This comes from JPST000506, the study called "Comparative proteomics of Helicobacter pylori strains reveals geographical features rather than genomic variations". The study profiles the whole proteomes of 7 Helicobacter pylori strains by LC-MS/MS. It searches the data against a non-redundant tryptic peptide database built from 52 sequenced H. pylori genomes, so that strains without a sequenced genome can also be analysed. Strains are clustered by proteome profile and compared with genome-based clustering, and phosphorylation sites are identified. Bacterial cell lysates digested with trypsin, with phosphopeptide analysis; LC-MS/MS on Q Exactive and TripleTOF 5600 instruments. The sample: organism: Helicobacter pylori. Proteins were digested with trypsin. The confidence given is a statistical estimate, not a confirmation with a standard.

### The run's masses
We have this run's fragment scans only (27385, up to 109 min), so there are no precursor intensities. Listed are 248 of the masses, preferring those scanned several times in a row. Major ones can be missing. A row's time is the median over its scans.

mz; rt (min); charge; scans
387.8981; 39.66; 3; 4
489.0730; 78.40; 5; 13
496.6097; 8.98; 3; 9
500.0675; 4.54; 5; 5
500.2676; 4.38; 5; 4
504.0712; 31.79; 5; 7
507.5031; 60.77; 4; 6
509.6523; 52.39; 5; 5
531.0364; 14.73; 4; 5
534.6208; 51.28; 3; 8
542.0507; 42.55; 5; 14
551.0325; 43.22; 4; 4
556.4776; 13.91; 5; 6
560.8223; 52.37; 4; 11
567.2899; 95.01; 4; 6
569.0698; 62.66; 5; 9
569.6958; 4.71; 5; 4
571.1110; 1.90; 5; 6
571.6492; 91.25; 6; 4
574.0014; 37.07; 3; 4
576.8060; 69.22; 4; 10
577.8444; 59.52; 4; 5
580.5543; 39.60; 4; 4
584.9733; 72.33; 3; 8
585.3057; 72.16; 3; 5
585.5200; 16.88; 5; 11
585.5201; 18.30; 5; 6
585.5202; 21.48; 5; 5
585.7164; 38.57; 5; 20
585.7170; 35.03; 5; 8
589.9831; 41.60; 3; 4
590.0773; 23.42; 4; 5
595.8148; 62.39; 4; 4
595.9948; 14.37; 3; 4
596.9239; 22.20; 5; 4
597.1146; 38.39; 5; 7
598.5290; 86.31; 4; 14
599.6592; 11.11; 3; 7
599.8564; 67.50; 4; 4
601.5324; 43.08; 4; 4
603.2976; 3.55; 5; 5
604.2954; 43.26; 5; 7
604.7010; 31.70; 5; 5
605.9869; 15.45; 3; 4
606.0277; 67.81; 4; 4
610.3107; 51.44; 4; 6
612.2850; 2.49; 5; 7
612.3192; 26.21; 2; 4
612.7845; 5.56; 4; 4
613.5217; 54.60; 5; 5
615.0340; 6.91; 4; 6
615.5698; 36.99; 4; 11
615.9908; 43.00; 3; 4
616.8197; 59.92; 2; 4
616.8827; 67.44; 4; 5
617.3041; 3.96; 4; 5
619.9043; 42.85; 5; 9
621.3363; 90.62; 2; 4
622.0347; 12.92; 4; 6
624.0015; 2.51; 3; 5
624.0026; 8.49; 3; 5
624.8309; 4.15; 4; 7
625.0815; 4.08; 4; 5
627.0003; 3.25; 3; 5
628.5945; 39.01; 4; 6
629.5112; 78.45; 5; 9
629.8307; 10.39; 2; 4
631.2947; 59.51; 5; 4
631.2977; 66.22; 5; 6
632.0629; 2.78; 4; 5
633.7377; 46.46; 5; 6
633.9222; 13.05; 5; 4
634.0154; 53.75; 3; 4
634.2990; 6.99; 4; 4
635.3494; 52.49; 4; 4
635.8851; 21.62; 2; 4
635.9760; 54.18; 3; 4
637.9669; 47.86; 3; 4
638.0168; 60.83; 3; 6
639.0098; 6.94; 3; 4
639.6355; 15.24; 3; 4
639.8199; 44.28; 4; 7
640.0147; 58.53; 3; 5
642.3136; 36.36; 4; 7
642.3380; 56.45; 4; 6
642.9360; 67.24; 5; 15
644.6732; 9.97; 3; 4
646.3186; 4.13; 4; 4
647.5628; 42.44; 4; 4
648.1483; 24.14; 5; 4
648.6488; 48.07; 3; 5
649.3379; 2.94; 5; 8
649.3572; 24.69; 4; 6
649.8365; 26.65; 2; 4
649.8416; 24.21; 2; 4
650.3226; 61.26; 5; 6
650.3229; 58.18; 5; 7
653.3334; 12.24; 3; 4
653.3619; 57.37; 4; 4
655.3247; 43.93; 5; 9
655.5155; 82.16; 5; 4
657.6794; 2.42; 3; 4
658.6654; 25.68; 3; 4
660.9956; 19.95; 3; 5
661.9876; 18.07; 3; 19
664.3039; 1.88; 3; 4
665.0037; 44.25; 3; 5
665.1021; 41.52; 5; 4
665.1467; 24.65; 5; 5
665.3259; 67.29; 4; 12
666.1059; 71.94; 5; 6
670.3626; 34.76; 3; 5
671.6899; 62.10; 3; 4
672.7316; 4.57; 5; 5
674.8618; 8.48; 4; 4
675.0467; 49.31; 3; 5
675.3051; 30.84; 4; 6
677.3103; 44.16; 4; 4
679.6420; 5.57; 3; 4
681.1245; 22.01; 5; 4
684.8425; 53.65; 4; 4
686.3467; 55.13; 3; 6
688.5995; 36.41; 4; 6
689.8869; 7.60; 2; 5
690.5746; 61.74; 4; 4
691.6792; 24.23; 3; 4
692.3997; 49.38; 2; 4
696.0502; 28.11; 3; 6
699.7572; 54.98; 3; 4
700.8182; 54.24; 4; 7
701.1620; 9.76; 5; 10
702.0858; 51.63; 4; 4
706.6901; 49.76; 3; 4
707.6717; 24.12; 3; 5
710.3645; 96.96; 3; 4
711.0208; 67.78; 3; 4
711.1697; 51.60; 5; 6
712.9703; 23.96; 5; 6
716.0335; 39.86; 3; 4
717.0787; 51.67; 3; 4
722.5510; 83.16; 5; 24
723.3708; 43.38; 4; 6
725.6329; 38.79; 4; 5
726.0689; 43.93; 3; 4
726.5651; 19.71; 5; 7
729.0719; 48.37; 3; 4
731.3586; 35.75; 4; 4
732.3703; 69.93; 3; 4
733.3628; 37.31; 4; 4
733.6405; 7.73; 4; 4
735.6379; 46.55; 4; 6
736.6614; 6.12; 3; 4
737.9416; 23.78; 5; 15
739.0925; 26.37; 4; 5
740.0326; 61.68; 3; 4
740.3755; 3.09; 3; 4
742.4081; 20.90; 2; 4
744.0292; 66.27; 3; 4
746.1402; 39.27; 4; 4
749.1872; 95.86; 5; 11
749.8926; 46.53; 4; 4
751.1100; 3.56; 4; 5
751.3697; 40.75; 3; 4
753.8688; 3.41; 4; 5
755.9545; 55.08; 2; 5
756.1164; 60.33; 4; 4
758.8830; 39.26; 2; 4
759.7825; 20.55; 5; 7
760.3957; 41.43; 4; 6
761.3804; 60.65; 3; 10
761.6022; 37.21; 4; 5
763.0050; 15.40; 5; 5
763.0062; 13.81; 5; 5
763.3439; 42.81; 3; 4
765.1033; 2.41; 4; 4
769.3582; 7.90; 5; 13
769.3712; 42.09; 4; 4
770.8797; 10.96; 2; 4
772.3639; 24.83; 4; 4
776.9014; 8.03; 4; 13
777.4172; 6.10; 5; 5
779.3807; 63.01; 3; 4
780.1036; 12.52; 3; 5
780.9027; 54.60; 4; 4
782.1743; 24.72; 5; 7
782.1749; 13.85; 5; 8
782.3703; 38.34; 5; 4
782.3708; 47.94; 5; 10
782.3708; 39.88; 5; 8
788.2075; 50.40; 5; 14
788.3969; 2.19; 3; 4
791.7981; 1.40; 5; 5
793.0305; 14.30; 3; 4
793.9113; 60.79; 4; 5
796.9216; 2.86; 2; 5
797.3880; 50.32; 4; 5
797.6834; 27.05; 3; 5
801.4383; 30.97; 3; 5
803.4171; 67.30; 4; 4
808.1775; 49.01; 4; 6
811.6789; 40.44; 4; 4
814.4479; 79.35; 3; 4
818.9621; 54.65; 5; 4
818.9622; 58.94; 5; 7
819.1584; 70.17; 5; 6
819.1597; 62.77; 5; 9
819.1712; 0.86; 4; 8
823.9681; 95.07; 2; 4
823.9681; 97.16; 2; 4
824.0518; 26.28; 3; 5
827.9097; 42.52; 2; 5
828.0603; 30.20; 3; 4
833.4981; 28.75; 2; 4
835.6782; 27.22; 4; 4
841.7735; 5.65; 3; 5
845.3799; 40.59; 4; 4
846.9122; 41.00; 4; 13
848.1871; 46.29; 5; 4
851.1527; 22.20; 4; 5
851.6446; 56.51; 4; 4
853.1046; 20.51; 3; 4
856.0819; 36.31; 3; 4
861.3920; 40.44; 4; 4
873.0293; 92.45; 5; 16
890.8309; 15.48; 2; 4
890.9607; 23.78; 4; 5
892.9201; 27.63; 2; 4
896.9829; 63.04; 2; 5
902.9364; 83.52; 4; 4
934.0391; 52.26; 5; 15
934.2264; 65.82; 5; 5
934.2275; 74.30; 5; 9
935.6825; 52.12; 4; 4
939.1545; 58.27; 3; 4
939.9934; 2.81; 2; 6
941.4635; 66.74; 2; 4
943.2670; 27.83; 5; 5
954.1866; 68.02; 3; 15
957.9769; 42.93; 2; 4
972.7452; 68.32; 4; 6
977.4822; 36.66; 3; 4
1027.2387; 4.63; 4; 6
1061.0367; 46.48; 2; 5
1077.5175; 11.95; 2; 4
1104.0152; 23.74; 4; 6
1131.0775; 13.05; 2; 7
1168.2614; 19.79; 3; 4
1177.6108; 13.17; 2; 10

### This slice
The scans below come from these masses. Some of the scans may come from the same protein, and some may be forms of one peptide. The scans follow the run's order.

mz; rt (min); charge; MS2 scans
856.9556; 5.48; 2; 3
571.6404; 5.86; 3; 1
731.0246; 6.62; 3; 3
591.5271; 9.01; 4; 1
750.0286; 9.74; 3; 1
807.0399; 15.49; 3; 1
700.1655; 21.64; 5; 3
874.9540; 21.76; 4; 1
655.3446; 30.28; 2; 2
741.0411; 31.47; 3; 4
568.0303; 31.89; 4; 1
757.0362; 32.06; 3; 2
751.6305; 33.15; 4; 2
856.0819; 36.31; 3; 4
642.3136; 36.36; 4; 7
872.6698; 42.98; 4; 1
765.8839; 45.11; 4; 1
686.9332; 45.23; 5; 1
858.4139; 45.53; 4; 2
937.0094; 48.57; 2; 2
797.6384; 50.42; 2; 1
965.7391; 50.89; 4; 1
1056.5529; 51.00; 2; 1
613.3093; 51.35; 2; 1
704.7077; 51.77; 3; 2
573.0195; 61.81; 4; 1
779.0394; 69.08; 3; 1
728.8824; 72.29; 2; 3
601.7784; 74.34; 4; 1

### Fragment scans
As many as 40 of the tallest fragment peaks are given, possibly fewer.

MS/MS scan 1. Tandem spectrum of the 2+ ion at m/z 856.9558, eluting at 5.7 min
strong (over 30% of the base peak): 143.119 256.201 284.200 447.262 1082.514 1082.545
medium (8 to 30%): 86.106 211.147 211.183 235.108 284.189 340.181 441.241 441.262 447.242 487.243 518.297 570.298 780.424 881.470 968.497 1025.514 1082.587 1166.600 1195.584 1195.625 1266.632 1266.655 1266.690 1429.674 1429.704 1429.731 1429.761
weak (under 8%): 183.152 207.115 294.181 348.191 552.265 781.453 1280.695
First choice: [+57.0215]-LLYAIGGSTPLEFFK - medium, 70%
Protein: NAD(P)/FAD-dependent oxidoreductase (RGC63_01640, A0AAW9KP34), if the peptide is right
Peak annotations:
  294.181 y2
  441.241 y3
  570.298 y4
  780.424 y6
  881.470 y7
  968.497 y8
  1025.514 y9
  1082.545 y10
  1195.625 y11
  1266.690 y12
  1429.731 y13
  284.200 b2
  447.262 b3
  518.297 b4
  143.119 a1
  256.201 a2
  235.108 int YA
  348.191 int LYA

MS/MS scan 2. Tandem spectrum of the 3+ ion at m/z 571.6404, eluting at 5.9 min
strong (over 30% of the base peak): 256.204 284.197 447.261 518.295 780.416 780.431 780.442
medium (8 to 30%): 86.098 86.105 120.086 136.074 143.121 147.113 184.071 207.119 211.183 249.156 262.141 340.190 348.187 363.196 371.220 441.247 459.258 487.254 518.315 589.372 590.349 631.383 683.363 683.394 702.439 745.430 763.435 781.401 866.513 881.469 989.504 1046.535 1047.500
First choice: [+57.0215]-LLYAIGGSTPLEFFK - medium, 75%
Protein: NAD(P)/FAD-dependent oxidoreductase (RGC63_01640, A0AAW9KP34), if the peptide is right
Peak annotations:
  147.113 y1
  441.247 y3
  683.363 y5
  780.431 y6
  881.469 y7
  284.197 b2
  447.261 b3
  518.295 b4
  631.383 b5
  745.430 b7
  143.121 a1
  256.204 a2
  340.190 int PLE
  487.254 int PLEF
  86.098 immonium L/I
  136.074 immonium Y

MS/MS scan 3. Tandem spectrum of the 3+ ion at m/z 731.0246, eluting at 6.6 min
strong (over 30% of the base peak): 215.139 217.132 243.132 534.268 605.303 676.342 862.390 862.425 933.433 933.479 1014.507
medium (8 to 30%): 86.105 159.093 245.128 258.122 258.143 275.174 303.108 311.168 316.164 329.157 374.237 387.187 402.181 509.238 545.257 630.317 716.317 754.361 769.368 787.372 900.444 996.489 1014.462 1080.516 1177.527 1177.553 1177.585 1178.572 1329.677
First choice: IELGTDTGLNPFAWAAC[+57.0215]VQK - high, 99%
Protein: Type IV secretion system protein CagE (cagE, Q9ZLT4)
Peak annotations:
  275.174 y2
  374.237 y3
  534.268 y4
  605.303 y5
  676.342 y6
  862.425 y7
  933.479 y8
  1080.516 y9
  1177.585 y10
  243.132 b2
  787.372 b8
  1014.507 b10
  1329.677 b13
  258.143 y2-NH3
  769.368 b8-H2O
  996.489 b10-H2O
  215.139 a2
  217.132 int PF-CO
  245.128 int PF
  258.122 int AW
  316.164 int PFA
  387.187 int LGTD
  402.181 int AAC[+57.0215]V
  159.093 immonium W

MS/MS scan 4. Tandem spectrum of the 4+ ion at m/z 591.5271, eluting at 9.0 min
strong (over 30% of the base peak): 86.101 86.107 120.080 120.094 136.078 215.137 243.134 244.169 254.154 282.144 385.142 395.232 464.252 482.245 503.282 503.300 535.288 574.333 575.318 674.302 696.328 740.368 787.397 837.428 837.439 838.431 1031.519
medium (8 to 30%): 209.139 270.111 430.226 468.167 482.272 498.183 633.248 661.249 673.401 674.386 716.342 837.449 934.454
First choice: DPNNGYISLEIDPFLEDDAPK isolated at M+1 - fairly high, 90%
Protein: a variant or close relative of Transaldolase (tal, A0AAX0RKR4)
Peak annotations:
  244.169 y2
  430.226 y4
  674.302 y6
  787.397 y7
  934.454 y8
  1031.519 y9
  661.249 b6
  120.080 immonium F
  136.078 immonium Y

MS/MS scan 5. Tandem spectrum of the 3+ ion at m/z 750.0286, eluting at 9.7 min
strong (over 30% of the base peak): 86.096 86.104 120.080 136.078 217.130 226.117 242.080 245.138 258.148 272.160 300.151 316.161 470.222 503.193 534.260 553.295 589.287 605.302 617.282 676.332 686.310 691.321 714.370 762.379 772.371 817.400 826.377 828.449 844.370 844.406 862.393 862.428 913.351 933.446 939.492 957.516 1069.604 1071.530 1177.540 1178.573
First choice: [+57.0215]-IELGTDTGLNPFAWAAC[+57.0215]VQK - very low, 30%; or IE[+57.0215]LGTDTGLNPFAWAAC[+57.0215]VQK - very low, 5%
Protein: Type IV secretion system protein CagE (cagE, Q9ZLT4), if the peptide is right
Peak annotations for the first candidate:
  534.260 y4
  605.302 y5
  676.332 y6
  862.428 y7
  933.446 y8
  589.287 y10++
  300.151 b2
  844.406 b8
  1071.530 b10
  258.148 y2-NH3
  553.295 b5-H2O
  826.377 b8-H2O
  939.492 b9-H2O
  272.160 a2
  316.161 int PFA
  86.096 immonium L/I
  120.080 immonium F

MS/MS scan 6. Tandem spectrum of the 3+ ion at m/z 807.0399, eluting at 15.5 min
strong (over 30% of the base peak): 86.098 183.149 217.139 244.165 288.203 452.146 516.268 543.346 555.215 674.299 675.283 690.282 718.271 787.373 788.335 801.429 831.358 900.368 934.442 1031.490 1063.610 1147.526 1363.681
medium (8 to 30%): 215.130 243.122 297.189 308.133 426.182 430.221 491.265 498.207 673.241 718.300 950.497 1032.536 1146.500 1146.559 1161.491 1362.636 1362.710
First choice: [+57.0215]-DPNNGYISLEIDPFLEDDAPK - low, 40%
Protein: a variant or close relative of Transaldolase (tal, A0AAX0RKR4), if the peptide is right
Peak annotations:
  244.165 y2
  430.221 y4
  674.299 y6
  787.373 y7
  934.442 y8
  555.215 b5
  718.271 b6
  831.358 b7
  1031.490 b9
  297.189 y3-H2O
  900.368 b8-H2O
  690.282 a6
  86.098 immonium L/I

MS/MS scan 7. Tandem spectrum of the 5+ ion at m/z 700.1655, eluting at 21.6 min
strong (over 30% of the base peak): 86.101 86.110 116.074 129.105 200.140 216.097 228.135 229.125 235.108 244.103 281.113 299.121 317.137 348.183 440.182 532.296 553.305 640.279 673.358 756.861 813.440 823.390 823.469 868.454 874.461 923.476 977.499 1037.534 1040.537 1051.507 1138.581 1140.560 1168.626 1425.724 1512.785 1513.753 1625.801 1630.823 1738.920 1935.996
First choice: STLLSHLATMLKPDSGTISLLEHQDIYALNSK - low, 60%
Protein: ABC transporter ATP-binding protein (BB451_02745, A0AB73QHT4), if the peptide is right
Peak annotations:
  348.183 y3
  923.476 y8
  1630.823 y14
  1168.626 b11
  1037.534 b10-H2O
  868.454 b17-H2O++
  1935.996 b19-H2O

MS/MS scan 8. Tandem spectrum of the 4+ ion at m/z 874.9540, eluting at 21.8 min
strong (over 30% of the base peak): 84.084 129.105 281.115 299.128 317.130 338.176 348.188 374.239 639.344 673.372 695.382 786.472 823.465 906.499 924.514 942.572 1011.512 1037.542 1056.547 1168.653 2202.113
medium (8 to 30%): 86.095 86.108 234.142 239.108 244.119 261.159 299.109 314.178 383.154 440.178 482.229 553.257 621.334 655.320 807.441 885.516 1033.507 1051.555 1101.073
First choice: STLLSHLATMLKPDSGTISLLEHQDIYALNSK - fairly high, 90%
Protein: ABC transporter ATP-binding protein (BB451_02745, A0AB73QHT4)
Peak annotations:
  234.142 y2
  348.188 y3
  695.382 y6
  1051.555 y9
  1101.073 y20++
  639.344 b6
  823.465 b8
  924.514 b9
  1168.653 b11
  621.334 b6-H2O
  906.499 b9-H2O
  1037.542 b10-H2O
  86.095 immonium L/I

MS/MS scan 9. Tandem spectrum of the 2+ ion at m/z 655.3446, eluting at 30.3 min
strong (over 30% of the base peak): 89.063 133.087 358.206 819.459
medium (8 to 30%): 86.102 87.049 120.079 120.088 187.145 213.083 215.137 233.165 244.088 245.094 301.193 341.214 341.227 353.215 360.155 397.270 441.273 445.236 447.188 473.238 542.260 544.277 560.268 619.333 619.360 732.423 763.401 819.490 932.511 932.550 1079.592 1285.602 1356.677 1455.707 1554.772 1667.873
First choice: ETFISIMDILK - medium, 75%
Protein: Biopolymer transport protein ExbD (exbD, A0A1Q2QV09), if the peptide is right
Peak annotations:
  619.360 y5
  732.423 y6
  819.459 y7
  932.550 y8
  358.206 y6-NH3++
  213.083 b2-H2O
  360.155 b3-H2O
  473.238 b4-H2O
  560.268 b5-H2O
  447.188 int SIMD
  120.079 immonium F

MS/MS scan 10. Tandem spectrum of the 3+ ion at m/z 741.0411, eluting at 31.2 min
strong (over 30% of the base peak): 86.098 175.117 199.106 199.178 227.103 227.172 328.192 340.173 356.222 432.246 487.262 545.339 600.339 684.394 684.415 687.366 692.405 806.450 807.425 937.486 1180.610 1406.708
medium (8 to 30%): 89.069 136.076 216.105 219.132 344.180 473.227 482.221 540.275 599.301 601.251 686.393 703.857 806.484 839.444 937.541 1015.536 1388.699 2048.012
First choice: LLEMISQPESGVMNFLSVAR - high, 99%
Protein: a variant or close relative of DUF5644 domain-containing protein (HGK51_02260, A0ABD7CCE0)
Peak annotations:
  175.117 y1
  545.339 y5
  692.405 y6
  806.450 y7
  937.486 y8
  1180.610 y11
  1406.708 y13
  703.857 y13++
  227.172 b2
  356.222 b3
  487.262 b4
  600.339 b5
  687.366 b6
  328.192 y3-NH3
  1388.699 y13-H2O
  199.178 a2
  199.106 int PE-CO
  227.103 int PE
  86.098 immonium L/I

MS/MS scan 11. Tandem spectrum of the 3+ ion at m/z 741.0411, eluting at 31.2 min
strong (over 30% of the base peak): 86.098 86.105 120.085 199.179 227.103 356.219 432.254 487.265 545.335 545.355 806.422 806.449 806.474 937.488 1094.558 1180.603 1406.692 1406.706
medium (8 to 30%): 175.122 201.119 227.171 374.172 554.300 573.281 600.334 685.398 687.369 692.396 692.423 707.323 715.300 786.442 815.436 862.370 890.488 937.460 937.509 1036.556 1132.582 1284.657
Same precursor as scan 10 and at about the same time. Recurring here: scan 10's b6, y1, y5, y6, y7, y8, y11 and y13.
First choice: LLEMISQPESGVMNFLSVAR - high, 99%
Protein: a variant or close relative of DUF5644 domain-containing protein (HGK51_02260, A0ABD7CCE0)
Peak annotations:
  175.122 y1
  432.254 y4
  545.335 y5
  692.396 y6
  806.449 y7
  937.488 y8
  1036.556 y9
  1180.603 y11
  1406.706 y13
  227.171 b2
  356.219 b3
  487.265 b4
  600.334 b5
  687.369 b6
  815.436 b7
  1284.657 b12
  199.179 a2
  227.103 int PE
  374.172 int LEM
  86.098 immonium L/I

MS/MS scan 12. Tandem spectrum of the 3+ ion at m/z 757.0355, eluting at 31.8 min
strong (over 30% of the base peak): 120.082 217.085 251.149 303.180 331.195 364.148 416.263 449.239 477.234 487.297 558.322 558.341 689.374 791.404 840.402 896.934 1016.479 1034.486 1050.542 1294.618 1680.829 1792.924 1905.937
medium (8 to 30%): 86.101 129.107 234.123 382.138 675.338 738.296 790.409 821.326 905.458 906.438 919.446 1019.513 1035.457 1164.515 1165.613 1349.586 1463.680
First choice: TDFILGQSLEDFLDKTDPSK - fairly high, 90%
Protein: tRNA U34 carboxymethyltransferase (cmoB, O25173)
Peak annotations:
  331.195 y3
  790.409 y7
  1050.542 y9
  1294.618 y11
  840.402 y15++
  1792.924 y16
  896.934 y16++
  217.085 b2
  364.148 b3
  477.234 b4
  449.239 a4
  120.082 immonium F

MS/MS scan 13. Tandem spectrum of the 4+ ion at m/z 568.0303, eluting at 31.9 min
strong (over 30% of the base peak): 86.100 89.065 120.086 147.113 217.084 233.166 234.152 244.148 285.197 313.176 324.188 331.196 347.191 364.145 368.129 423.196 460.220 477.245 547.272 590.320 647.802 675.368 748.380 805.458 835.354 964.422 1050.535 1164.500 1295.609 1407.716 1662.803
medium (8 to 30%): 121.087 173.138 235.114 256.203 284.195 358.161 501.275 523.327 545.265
Same neutral mass as scan 12, at another charge and at about the same time. Shared peaks include that scan's b2, b3, y3 and y9.
First choice: TDFILGQSLEDFLDKTDPSK - high, 99%
Protein: tRNA U34 carboxymethyltransferase (cmoB, O25173)
Peak annotations:
  147.113 y1
  331.196 y3
  547.272 y5
  675.368 y6
  1050.535 y9
  647.802 y11++
  1407.716 y12
  217.084 b2
  364.145 b3
  590.320 b5
  1662.803 y15-NH3
  284.195 int ILG
  358.161 int LED

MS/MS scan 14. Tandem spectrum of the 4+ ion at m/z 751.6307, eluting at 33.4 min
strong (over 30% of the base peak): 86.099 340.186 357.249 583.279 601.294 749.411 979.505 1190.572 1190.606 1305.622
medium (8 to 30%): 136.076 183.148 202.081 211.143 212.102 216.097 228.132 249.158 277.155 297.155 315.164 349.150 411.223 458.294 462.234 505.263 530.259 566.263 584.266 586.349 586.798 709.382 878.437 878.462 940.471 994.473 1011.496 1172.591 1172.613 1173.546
First choice: NSINTAPLEALNAYLLDPNTEYQTPLK - fairly high, 90%; or NSINTAPLEALNAYLIDPNTEYQTPLK - very low, 10%
Protein: Transaldolase (tal, A0AAX0RKR4)
Peak annotations for the first candidate:
  357.249 y3
  458.294 y4
  586.349 y5
  749.411 y6
  878.462 y7
  979.505 y8
  1190.606 y10
  1305.622 y11
  202.081 b2
  315.164 b3
  530.259 b5
  601.294 b6
  940.471 b9
  1011.496 b10
  1172.591 y10-H2O
  586.798 y10-H2O++
  297.155 b3-H2O
  583.279 b6-H2O
  584.266 b6-NH3
  994.473 b10-NH3
  183.148 int PL-CO
  211.143 int PL
  212.102 int PN
  216.097 int NT
  228.132 int IN
  249.158 int YL-CO
  277.155 int YL
  340.186 int PLE
  349.150 int NAY
  411.223 int APLE
  462.234 int LNAY
  505.263 int YLLD
  86.099 immonium L/I
  136.076 immonium Y

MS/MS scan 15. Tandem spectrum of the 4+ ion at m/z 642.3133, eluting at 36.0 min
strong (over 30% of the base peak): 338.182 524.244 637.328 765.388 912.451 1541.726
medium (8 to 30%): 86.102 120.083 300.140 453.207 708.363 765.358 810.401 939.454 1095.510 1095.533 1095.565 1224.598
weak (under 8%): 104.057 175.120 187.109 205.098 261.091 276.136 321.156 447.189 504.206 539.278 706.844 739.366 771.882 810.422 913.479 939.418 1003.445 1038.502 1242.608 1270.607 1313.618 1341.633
First choice: VSMEGVEDRPGIAAEIFGALADYR - medium, 75%
Peak annotations:
  175.120 y1
  338.182 y2
  453.207 y3
  524.244 y4
  637.328 y5
  708.363 y6
  765.388 y7
  912.451 y8
  187.109 b2
  447.189 b4
  504.206 b5
  1003.445 b9
  1270.607 b12
  1341.633 b13
  706.844 b14++
  1541.726 b15
  321.156 y2-NH3
  300.140 b3-H2O
  1242.608 a12
  205.098 int FG
  261.091 int ME
  539.278 int PGIAAE
  120.083 immonium F

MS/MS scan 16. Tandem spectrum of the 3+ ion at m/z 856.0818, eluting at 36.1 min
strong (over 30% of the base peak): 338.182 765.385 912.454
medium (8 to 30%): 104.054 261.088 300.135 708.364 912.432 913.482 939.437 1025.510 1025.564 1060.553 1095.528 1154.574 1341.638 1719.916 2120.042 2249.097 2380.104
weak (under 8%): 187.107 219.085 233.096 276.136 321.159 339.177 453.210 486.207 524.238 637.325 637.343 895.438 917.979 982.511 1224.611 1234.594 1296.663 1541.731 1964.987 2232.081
First choice: VSMEGVEDRPGIAAEIFGALADYR - medium, 75%
Peak annotations:
  338.182 y2
  453.210 y3
  524.238 y4
  637.325 y5
  708.364 y6
  765.385 y7
  912.454 y8
  1154.574 y10
  1296.663 y12
  1719.916 y16
  917.979 y17++
  982.511 y18++
  2120.042 y20
  1060.553 y20++
  2249.097 y21
  187.107 b2
  1341.638 b13
  1541.731 b15
  321.159 y2-NH3
  895.438 y8-NH3
  2232.081 y21-NH3
  300.135 b3-H2O
  486.207 b5-H2O
  233.096 int ME-CO
  261.088 int ME
  104.054 immonium M

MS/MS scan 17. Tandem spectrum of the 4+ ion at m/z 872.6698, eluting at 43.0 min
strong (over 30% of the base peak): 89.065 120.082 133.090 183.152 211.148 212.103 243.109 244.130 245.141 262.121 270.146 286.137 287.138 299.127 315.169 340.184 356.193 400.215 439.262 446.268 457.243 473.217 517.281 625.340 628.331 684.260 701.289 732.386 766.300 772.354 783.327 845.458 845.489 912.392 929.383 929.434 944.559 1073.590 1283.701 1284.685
First choice: NQLTSVGDEGGFAPNFNNNVEPLEVISQAIE[+57.0215]K - very low, 30%; or NQLTSVGDEGGFAPNFNNNVEPLEVISQAIEK[+57.0215] - very low, 5%
Protein: a variant or close relative of Enolase (eno, P48285), if the peptide is right
Peak annotations for the first candidate:
  446.268 y3
  732.386 y6
  845.458 y7
  944.559 y8
  1073.590 y9
  1283.701 y11
  243.109 b2
  356.193 b3
  457.243 b4
  315.169 y2-H2O
  628.331 y5-NH3
  625.340 b6-H2O
  244.130 int SVG
  262.121 int GGF
  340.184 int EPL
  473.217 int PNFN
  120.082 immonium F

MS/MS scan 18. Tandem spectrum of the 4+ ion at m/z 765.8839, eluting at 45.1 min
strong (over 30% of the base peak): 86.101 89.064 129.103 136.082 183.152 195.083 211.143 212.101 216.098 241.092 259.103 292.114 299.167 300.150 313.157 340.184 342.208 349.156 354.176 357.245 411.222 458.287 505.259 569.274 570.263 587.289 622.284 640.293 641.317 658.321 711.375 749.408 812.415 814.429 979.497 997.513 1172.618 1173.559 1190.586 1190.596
First choice: [+57.0215]-NSINTAPLEALNAYLLDPNTEYQTPLK - very low, 20%; or [+57.0215]-NSINTAPLEALNAYLIDPNTEYQTPLK - very low, 20%
Protein: Transaldolase (tal, A0AAX0RKR4), if the peptide is right
Peak annotations for the first candidate:
  357.245 y3
  458.287 y4
  749.408 y6
  979.497 y8
  1190.596 y10
  259.103 b2
  587.289 b5
  658.321 b6
  997.513 b9
  129.103 y1-H2O
  1173.559 y10-NH3
  241.092 b2-H2O
  354.176 b3-H2O
  569.274 b5-H2O
  570.263 b5-NH3
  640.293 b6-H2O
  299.167 int ALN
  340.184 int PLE
  411.222 int APLE
  505.259 int YLLD

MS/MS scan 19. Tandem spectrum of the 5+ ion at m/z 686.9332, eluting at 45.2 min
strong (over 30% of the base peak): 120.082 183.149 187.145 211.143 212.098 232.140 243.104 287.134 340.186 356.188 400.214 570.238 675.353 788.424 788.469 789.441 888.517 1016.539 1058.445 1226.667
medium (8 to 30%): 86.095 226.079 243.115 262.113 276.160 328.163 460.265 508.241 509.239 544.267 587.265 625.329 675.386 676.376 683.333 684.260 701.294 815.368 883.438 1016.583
First choice: NQLTSVGDEGGFAPNFNNNVEPLEVISQAIEK - low, 60%
Protein: a variant or close relative of Enolase (eno, P48285), if the peptide is right
Peak annotations:
  276.160 y2
  243.104 b2
  356.188 b3
  544.267 b5
  226.079 b2-NH3
  625.329 b6-H2O
  683.333 precursor-H2O^5
  287.134 int SQA
  328.163 int NNV
  340.186 int EPL
  86.095 immonium L/I
  120.082 immonium F

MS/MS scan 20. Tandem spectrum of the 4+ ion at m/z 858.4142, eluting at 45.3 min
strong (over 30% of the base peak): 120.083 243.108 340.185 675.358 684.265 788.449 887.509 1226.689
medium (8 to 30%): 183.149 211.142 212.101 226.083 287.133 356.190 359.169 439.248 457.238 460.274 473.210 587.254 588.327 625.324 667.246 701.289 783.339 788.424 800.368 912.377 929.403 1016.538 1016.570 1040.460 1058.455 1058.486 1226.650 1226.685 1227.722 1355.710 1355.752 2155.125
First choice: NQLTSVGDEGGFAPNFNNNVEPLEVISQAIEK - fairly high, 90%
Protein: a variant or close relative of Enolase (eno, P48285)
Peak annotations:
  460.274 y4
  588.327 y5
  675.358 y6
  788.449 y7
  887.509 y8
  1016.570 y9
  1226.689 y11
  1355.752 y12
  2155.125 y19
  243.108 b2
  356.190 b3
  457.238 b4
  1058.486 b11
  226.083 b2-NH3
  625.324 b6-H2O
  1040.460 b11-H2O
  183.149 int PL-CO
  211.142 int PL
  212.101 int PN
  287.133 int SQA
  340.185 int EPL
  359.169 int PNF
  473.210 int PNFN
  587.254 int PNFNN
  120.083 immonium F

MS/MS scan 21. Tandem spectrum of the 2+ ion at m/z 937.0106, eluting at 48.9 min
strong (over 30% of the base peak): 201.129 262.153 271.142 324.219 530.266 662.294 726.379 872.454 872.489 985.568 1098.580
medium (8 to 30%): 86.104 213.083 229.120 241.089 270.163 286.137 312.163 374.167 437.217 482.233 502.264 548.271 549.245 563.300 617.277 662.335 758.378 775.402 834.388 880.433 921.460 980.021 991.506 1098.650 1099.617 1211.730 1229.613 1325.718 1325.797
First choice: [+42.0106]-M[+15.9949]TKENLPIIFGPVLSR - fairly high, 90%
Protein: Radical SAM core domain-containing protein (AA977_00600, A0A1A9HBH3)
Peak annotations:
  262.153 y2
  1098.650 y10
  1211.730 y11
  1325.797 y12
  662.294 b5
  1098.580 b9

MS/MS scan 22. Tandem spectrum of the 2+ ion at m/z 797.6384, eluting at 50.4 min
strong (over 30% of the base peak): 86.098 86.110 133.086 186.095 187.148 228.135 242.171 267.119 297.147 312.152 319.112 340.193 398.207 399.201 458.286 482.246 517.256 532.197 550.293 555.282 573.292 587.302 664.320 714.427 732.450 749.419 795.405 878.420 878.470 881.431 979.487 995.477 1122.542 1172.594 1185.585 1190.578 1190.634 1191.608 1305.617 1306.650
First choice: unidentified

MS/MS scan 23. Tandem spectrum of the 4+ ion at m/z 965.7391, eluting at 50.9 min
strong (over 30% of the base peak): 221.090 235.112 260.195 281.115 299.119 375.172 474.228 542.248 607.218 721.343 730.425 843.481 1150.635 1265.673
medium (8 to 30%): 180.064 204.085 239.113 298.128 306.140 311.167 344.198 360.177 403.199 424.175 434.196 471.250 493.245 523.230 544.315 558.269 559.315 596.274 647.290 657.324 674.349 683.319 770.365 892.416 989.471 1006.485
First choice: no peptide assigned

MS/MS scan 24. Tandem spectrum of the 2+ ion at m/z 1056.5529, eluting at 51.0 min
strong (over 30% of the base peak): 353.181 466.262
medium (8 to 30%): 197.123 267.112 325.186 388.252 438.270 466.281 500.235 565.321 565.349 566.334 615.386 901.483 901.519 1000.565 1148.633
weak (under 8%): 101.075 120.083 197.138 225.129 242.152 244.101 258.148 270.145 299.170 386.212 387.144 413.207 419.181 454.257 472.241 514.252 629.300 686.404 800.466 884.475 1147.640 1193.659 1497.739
First choice: [-17.0265]-QIQLVGDDLFVTNANILQK - low, 45%; or [-17.0265]-QIQLVGDDLFVTNANLLQK - low, 45%
Protein: a variant or close relative of Enolase (eno, P48285)
Peak annotations for the first candidate:
  388.252 y3
  615.386 y5
  686.404 y6
  800.466 y7
  901.519 y8
  1000.565 y9
  1147.640 y10
  353.181 b3
  466.262 b4
  1497.739 b14
  258.148 y2-NH3
  884.475 y8-NH3
  565.321 y10-H2O++
  197.123 a2
  325.186 a3
  438.270 a4
  299.170 int ANI
  120.083 immonium F

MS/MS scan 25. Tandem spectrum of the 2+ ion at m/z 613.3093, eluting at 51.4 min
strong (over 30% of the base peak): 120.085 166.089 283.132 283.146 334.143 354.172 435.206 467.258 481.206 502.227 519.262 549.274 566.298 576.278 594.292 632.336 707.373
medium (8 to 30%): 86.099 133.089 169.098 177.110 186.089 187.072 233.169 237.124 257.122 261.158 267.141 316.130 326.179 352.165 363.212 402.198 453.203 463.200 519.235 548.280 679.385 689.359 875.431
First choice: no reliable match

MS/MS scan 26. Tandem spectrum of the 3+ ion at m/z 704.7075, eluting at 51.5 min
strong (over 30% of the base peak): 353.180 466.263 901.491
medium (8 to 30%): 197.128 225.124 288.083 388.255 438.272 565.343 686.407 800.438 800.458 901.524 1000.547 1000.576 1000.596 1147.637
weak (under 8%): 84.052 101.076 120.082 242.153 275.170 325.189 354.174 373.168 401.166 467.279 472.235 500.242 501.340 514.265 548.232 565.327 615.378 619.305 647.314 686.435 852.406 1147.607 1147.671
First choice: [-17.0265]-QIQLVGDDLFVTNANILQK - low, 50%; or [-17.0265]-QIQLVGDDLFVTNANLLQK - low, 50%
Protein: a variant or close relative of Enolase (eno, P48285)
Peak annotations for the first candidate:
  275.170 y2
  388.255 y3
  501.340 y4
  615.378 y5
  686.407 y6
  800.458 y7
  901.524 y8
  1000.576 y9
  1147.637 y10
  225.124 b2
  353.180 b3
  466.263 b4
  565.327 b5
  852.406 b8
  197.128 a2
  325.189 a3
  438.272 a4
  288.083 int GDD
  401.166 int GDDL
  120.082 immonium F

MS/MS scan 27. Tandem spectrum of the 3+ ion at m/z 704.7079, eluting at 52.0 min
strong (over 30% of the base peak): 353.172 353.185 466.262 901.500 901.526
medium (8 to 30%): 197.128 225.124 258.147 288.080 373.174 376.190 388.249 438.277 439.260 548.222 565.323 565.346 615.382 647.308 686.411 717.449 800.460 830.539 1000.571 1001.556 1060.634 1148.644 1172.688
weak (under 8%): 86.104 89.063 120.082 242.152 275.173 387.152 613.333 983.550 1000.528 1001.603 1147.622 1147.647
First choice: [-17.0265]-QIQLVGDDLFVTNANILQK - low, 50%; or [-17.0265]-QIQLVGDDLFVTNANLLQK - low, 50%
Protein: a variant or close relative of Enolase (eno, P48285)
Peak annotations for the first candidate:
  275.173 y2
  388.249 y3
  615.382 y5
  686.411 y6
  800.460 y7
  901.500 y8
  1000.571 y9
  1147.647 y10
  225.124 b2
  353.185 b3
  466.262 b4
  258.147 y2-NH3
  983.550 y9-NH3
  565.323 y10-H2O++
  197.128 a2
  288.080 int GDD
  387.152 int VGDD
  120.082 immonium F

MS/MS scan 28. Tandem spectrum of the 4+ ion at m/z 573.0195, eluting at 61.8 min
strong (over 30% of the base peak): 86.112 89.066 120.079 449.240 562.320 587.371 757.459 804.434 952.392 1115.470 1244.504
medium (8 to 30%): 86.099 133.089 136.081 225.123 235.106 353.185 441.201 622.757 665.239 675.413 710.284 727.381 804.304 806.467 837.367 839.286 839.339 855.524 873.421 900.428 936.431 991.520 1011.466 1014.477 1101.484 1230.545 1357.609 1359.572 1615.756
First choice: DDNIDHEIYELQEILTNSK - high, 99%
Protein: DUF5644 domain-containing protein (HGK51_02260, A0ABD7CCE0)
Peak annotations:
  449.240 y4
  225.123 y4++
  562.320 y5
  675.413 y6
  804.434 y7
  710.284 b6
  952.392 b8
  1115.470 b9
  1244.504 b10
  622.757 b10++
  1357.609 b11
  86.099 immonium L/I

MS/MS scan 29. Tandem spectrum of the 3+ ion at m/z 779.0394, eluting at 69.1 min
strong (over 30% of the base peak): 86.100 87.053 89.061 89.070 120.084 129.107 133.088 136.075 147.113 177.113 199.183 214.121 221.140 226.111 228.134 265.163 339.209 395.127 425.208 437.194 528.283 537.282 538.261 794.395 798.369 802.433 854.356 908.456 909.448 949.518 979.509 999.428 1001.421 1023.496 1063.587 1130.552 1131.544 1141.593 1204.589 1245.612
First choice: DNDNTPTLFLPQIALM[+15.9949]AMGEK - low, 40%; or DNDNTPTLFLPQIALMAM[+15.9949]GEK - very low, 20%
Protein: DUF5644 domain-containing protein (HGK51_02260, A0ABD7CCE0), if the peptide is right
Peak annotations for the first candidate:
  147.113 y1
  979.509 y9
  1204.589 y11
  1131.544 b10
  854.356 b8-NH3
  1001.421 b9-NH3

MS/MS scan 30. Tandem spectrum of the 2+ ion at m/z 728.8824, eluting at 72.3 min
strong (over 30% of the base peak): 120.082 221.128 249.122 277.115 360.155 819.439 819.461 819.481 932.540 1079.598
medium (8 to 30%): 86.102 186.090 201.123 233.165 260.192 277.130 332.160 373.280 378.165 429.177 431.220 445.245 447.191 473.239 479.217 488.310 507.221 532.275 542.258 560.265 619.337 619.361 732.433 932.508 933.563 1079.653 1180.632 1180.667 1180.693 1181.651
First choice: FETFISIMDILK - high, 99%
Protein: Biopolymer transport protein ExbD (exbD, A0A1Q2QV09)
Peak annotations:
  260.192 y2
  373.280 y3
  488.310 y4
  619.337 y5
  732.433 y6
  819.461 y7
  932.540 y8
  1079.598 y9
  1180.667 y10
  277.115 b2
  378.165 b3
  360.155 b3-H2O
  507.221 b4-H2O
  249.122 a2
  201.123 int IS
  332.160 int SIM
  445.245 int ISIM
  447.191 int SIMD
  473.239 int IMDI
  120.082 immonium F

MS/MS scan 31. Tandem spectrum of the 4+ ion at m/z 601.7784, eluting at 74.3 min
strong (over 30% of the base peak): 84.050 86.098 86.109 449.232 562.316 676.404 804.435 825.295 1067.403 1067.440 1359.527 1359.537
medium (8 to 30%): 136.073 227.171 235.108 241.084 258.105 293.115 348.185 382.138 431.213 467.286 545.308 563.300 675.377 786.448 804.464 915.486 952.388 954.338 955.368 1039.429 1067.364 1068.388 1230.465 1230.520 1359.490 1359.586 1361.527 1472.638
First choice: N[+0.9840]DDNIDHEIYELQEILTNSK - low, 45%; or NDDN[+0.9840]IDHEIYELQEILTNSK - low, 40%
Protein: DUF5644 domain-containing protein (HGK51_02260, A0ABD7CCE0)
Peak annotations for the first candidate:
  348.185 y3
  449.232 y4
  562.316 y5
  804.435 y7
  825.295 b7
  954.338 b8
  1230.465 b10
  1359.537 b11
  915.486 y8-NH3
  258.105 int QE
  86.098 immonium L/I
  136.073 immonium Y

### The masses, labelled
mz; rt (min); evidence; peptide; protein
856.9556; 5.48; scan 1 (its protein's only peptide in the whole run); [+57.0215]-LLYAIGGSTPLEFFK (uncertain); NAD(P)/FAD-dependent oxidoreductase (A0AAW9KP34), if the peptide is right (rests on one peptide)
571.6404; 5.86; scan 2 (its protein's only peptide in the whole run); [+57.0215]-LLYAIGGSTPLEFFK (uncertain); NAD(P)/FAD-dependent oxidoreductase (A0AAW9KP34), if the peptide is right (rests on one peptide)
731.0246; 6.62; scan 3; IELGTDTGLNPFAWAAC[+57.0215]VQK; cagE
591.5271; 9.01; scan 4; DPNNGYISLEIDPFLEDDAPK isolated at M+1; a variant or close relative of tal
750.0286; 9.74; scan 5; [+57.0215]-IELGTDTGLNPFAWAAC[+57.0215]VQK (only a guess); cagE, if the peptide is right
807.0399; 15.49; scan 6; [+57.0215]-DPNNGYISLEIDPFLEDDAPK (only a guess); a variant or close relative of tal, if the peptide is right
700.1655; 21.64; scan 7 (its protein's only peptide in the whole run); STLLSHLATMLKPDSGTISLLEHQDIYALNSK (uncertain); ABC transporter ATP-binding protein (A0AB73QHT4), if the peptide is right (rests on one peptide)
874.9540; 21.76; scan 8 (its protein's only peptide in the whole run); STLLSHLATMLKPDSGTISLLEHQDIYALNSK; ABC transporter ATP-binding protein (A0AB73QHT4) (rests on one peptide)
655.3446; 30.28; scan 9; ETFISIMDILK (uncertain); exbD, if the peptide is right
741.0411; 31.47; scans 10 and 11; LLEMISQPESGVMNFLSVAR; a variant or close relative of DUF5644 domain-containing protein (A0ABD7CCE0)
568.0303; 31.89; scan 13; TDFILGQSLEDFLDKTDPSK; cmoB
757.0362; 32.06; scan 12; TDFILGQSLEDFLDKTDPSK; cmoB
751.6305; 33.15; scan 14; NSINTAPLEALNAYLLDPNTEYQTPLK; tal
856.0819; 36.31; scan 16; VSMEGVEDRPGIAAEIFGALADYR (uncertain); -
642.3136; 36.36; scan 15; VSMEGVEDRPGIAAEIFGALADYR (uncertain); -
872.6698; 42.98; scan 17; NQLTSVGDEGGFAPNFNNNVEPLEVISQAIE[+57.0215]K (only a guess); a variant or close relative of eno, if the peptide is right
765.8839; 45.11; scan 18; [+57.0215]-NSINTAPLEALNAYLLDPNTEYQTPLK (only a guess); tal, if the peptide is right
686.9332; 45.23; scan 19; NQLTSVGDEGGFAPNFNNNVEPLEVISQAIEK (uncertain); a variant or close relative of eno, if the peptide is right
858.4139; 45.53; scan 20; NQLTSVGDEGGFAPNFNNNVEPLEVISQAIEK; a variant or close relative of eno
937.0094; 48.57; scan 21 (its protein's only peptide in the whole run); [+42.0106]-M[+15.9949]TKENLPIIFGPVLSR; Radical SAM core domain-containing protein (A0A1A9HBH3) (rests on one peptide)
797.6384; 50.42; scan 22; unknown; -
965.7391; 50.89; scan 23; unknown; -
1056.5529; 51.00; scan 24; [-17.0265]-QIQLVGDDLFVTNANILQK (I or L uncertain); a variant or close relative of eno
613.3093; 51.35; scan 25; unknown; -
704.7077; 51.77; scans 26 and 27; [-17.0265]-QIQLVGDDLFVTNANILQK (I or L uncertain); a variant or close relative of eno
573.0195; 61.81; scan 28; DDNIDHEIYELQEILTNSK; DUF5644 domain-containing protein (A0ABD7CCE0)
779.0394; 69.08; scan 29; DNDNTPTLFLPQIALM[+15.9949]AMGEK (only a guess); DUF5644 domain-containing protein (A0ABD7CCE0), if the peptide is right
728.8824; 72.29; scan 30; FETFISIMDILK; exbD
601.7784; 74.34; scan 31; N[+0.9840]DDNIDHEIYELQEILTNSK (site uncertain); DUF5644 domain-containing protein (A0ABD7CCE0)

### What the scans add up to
- Scans 4 and 14: 2 peptides of Transaldolase (tal, A0AAX0RKR4) or of its close relatives. Scans 6 and 18 may belong here too.
- Scans 10, 11, 28 and 31: 3 peptides of DUF5644 domain-containing protein (HGK51_02260, A0ABD7CCE0) or of its close relatives. Scan 29 may belong here too.
- Scans 20, 24, 26 and 27: 2 peptides of Enolase (eno, P48285) or of its close relatives. Scans 17 and 19 may belong here too.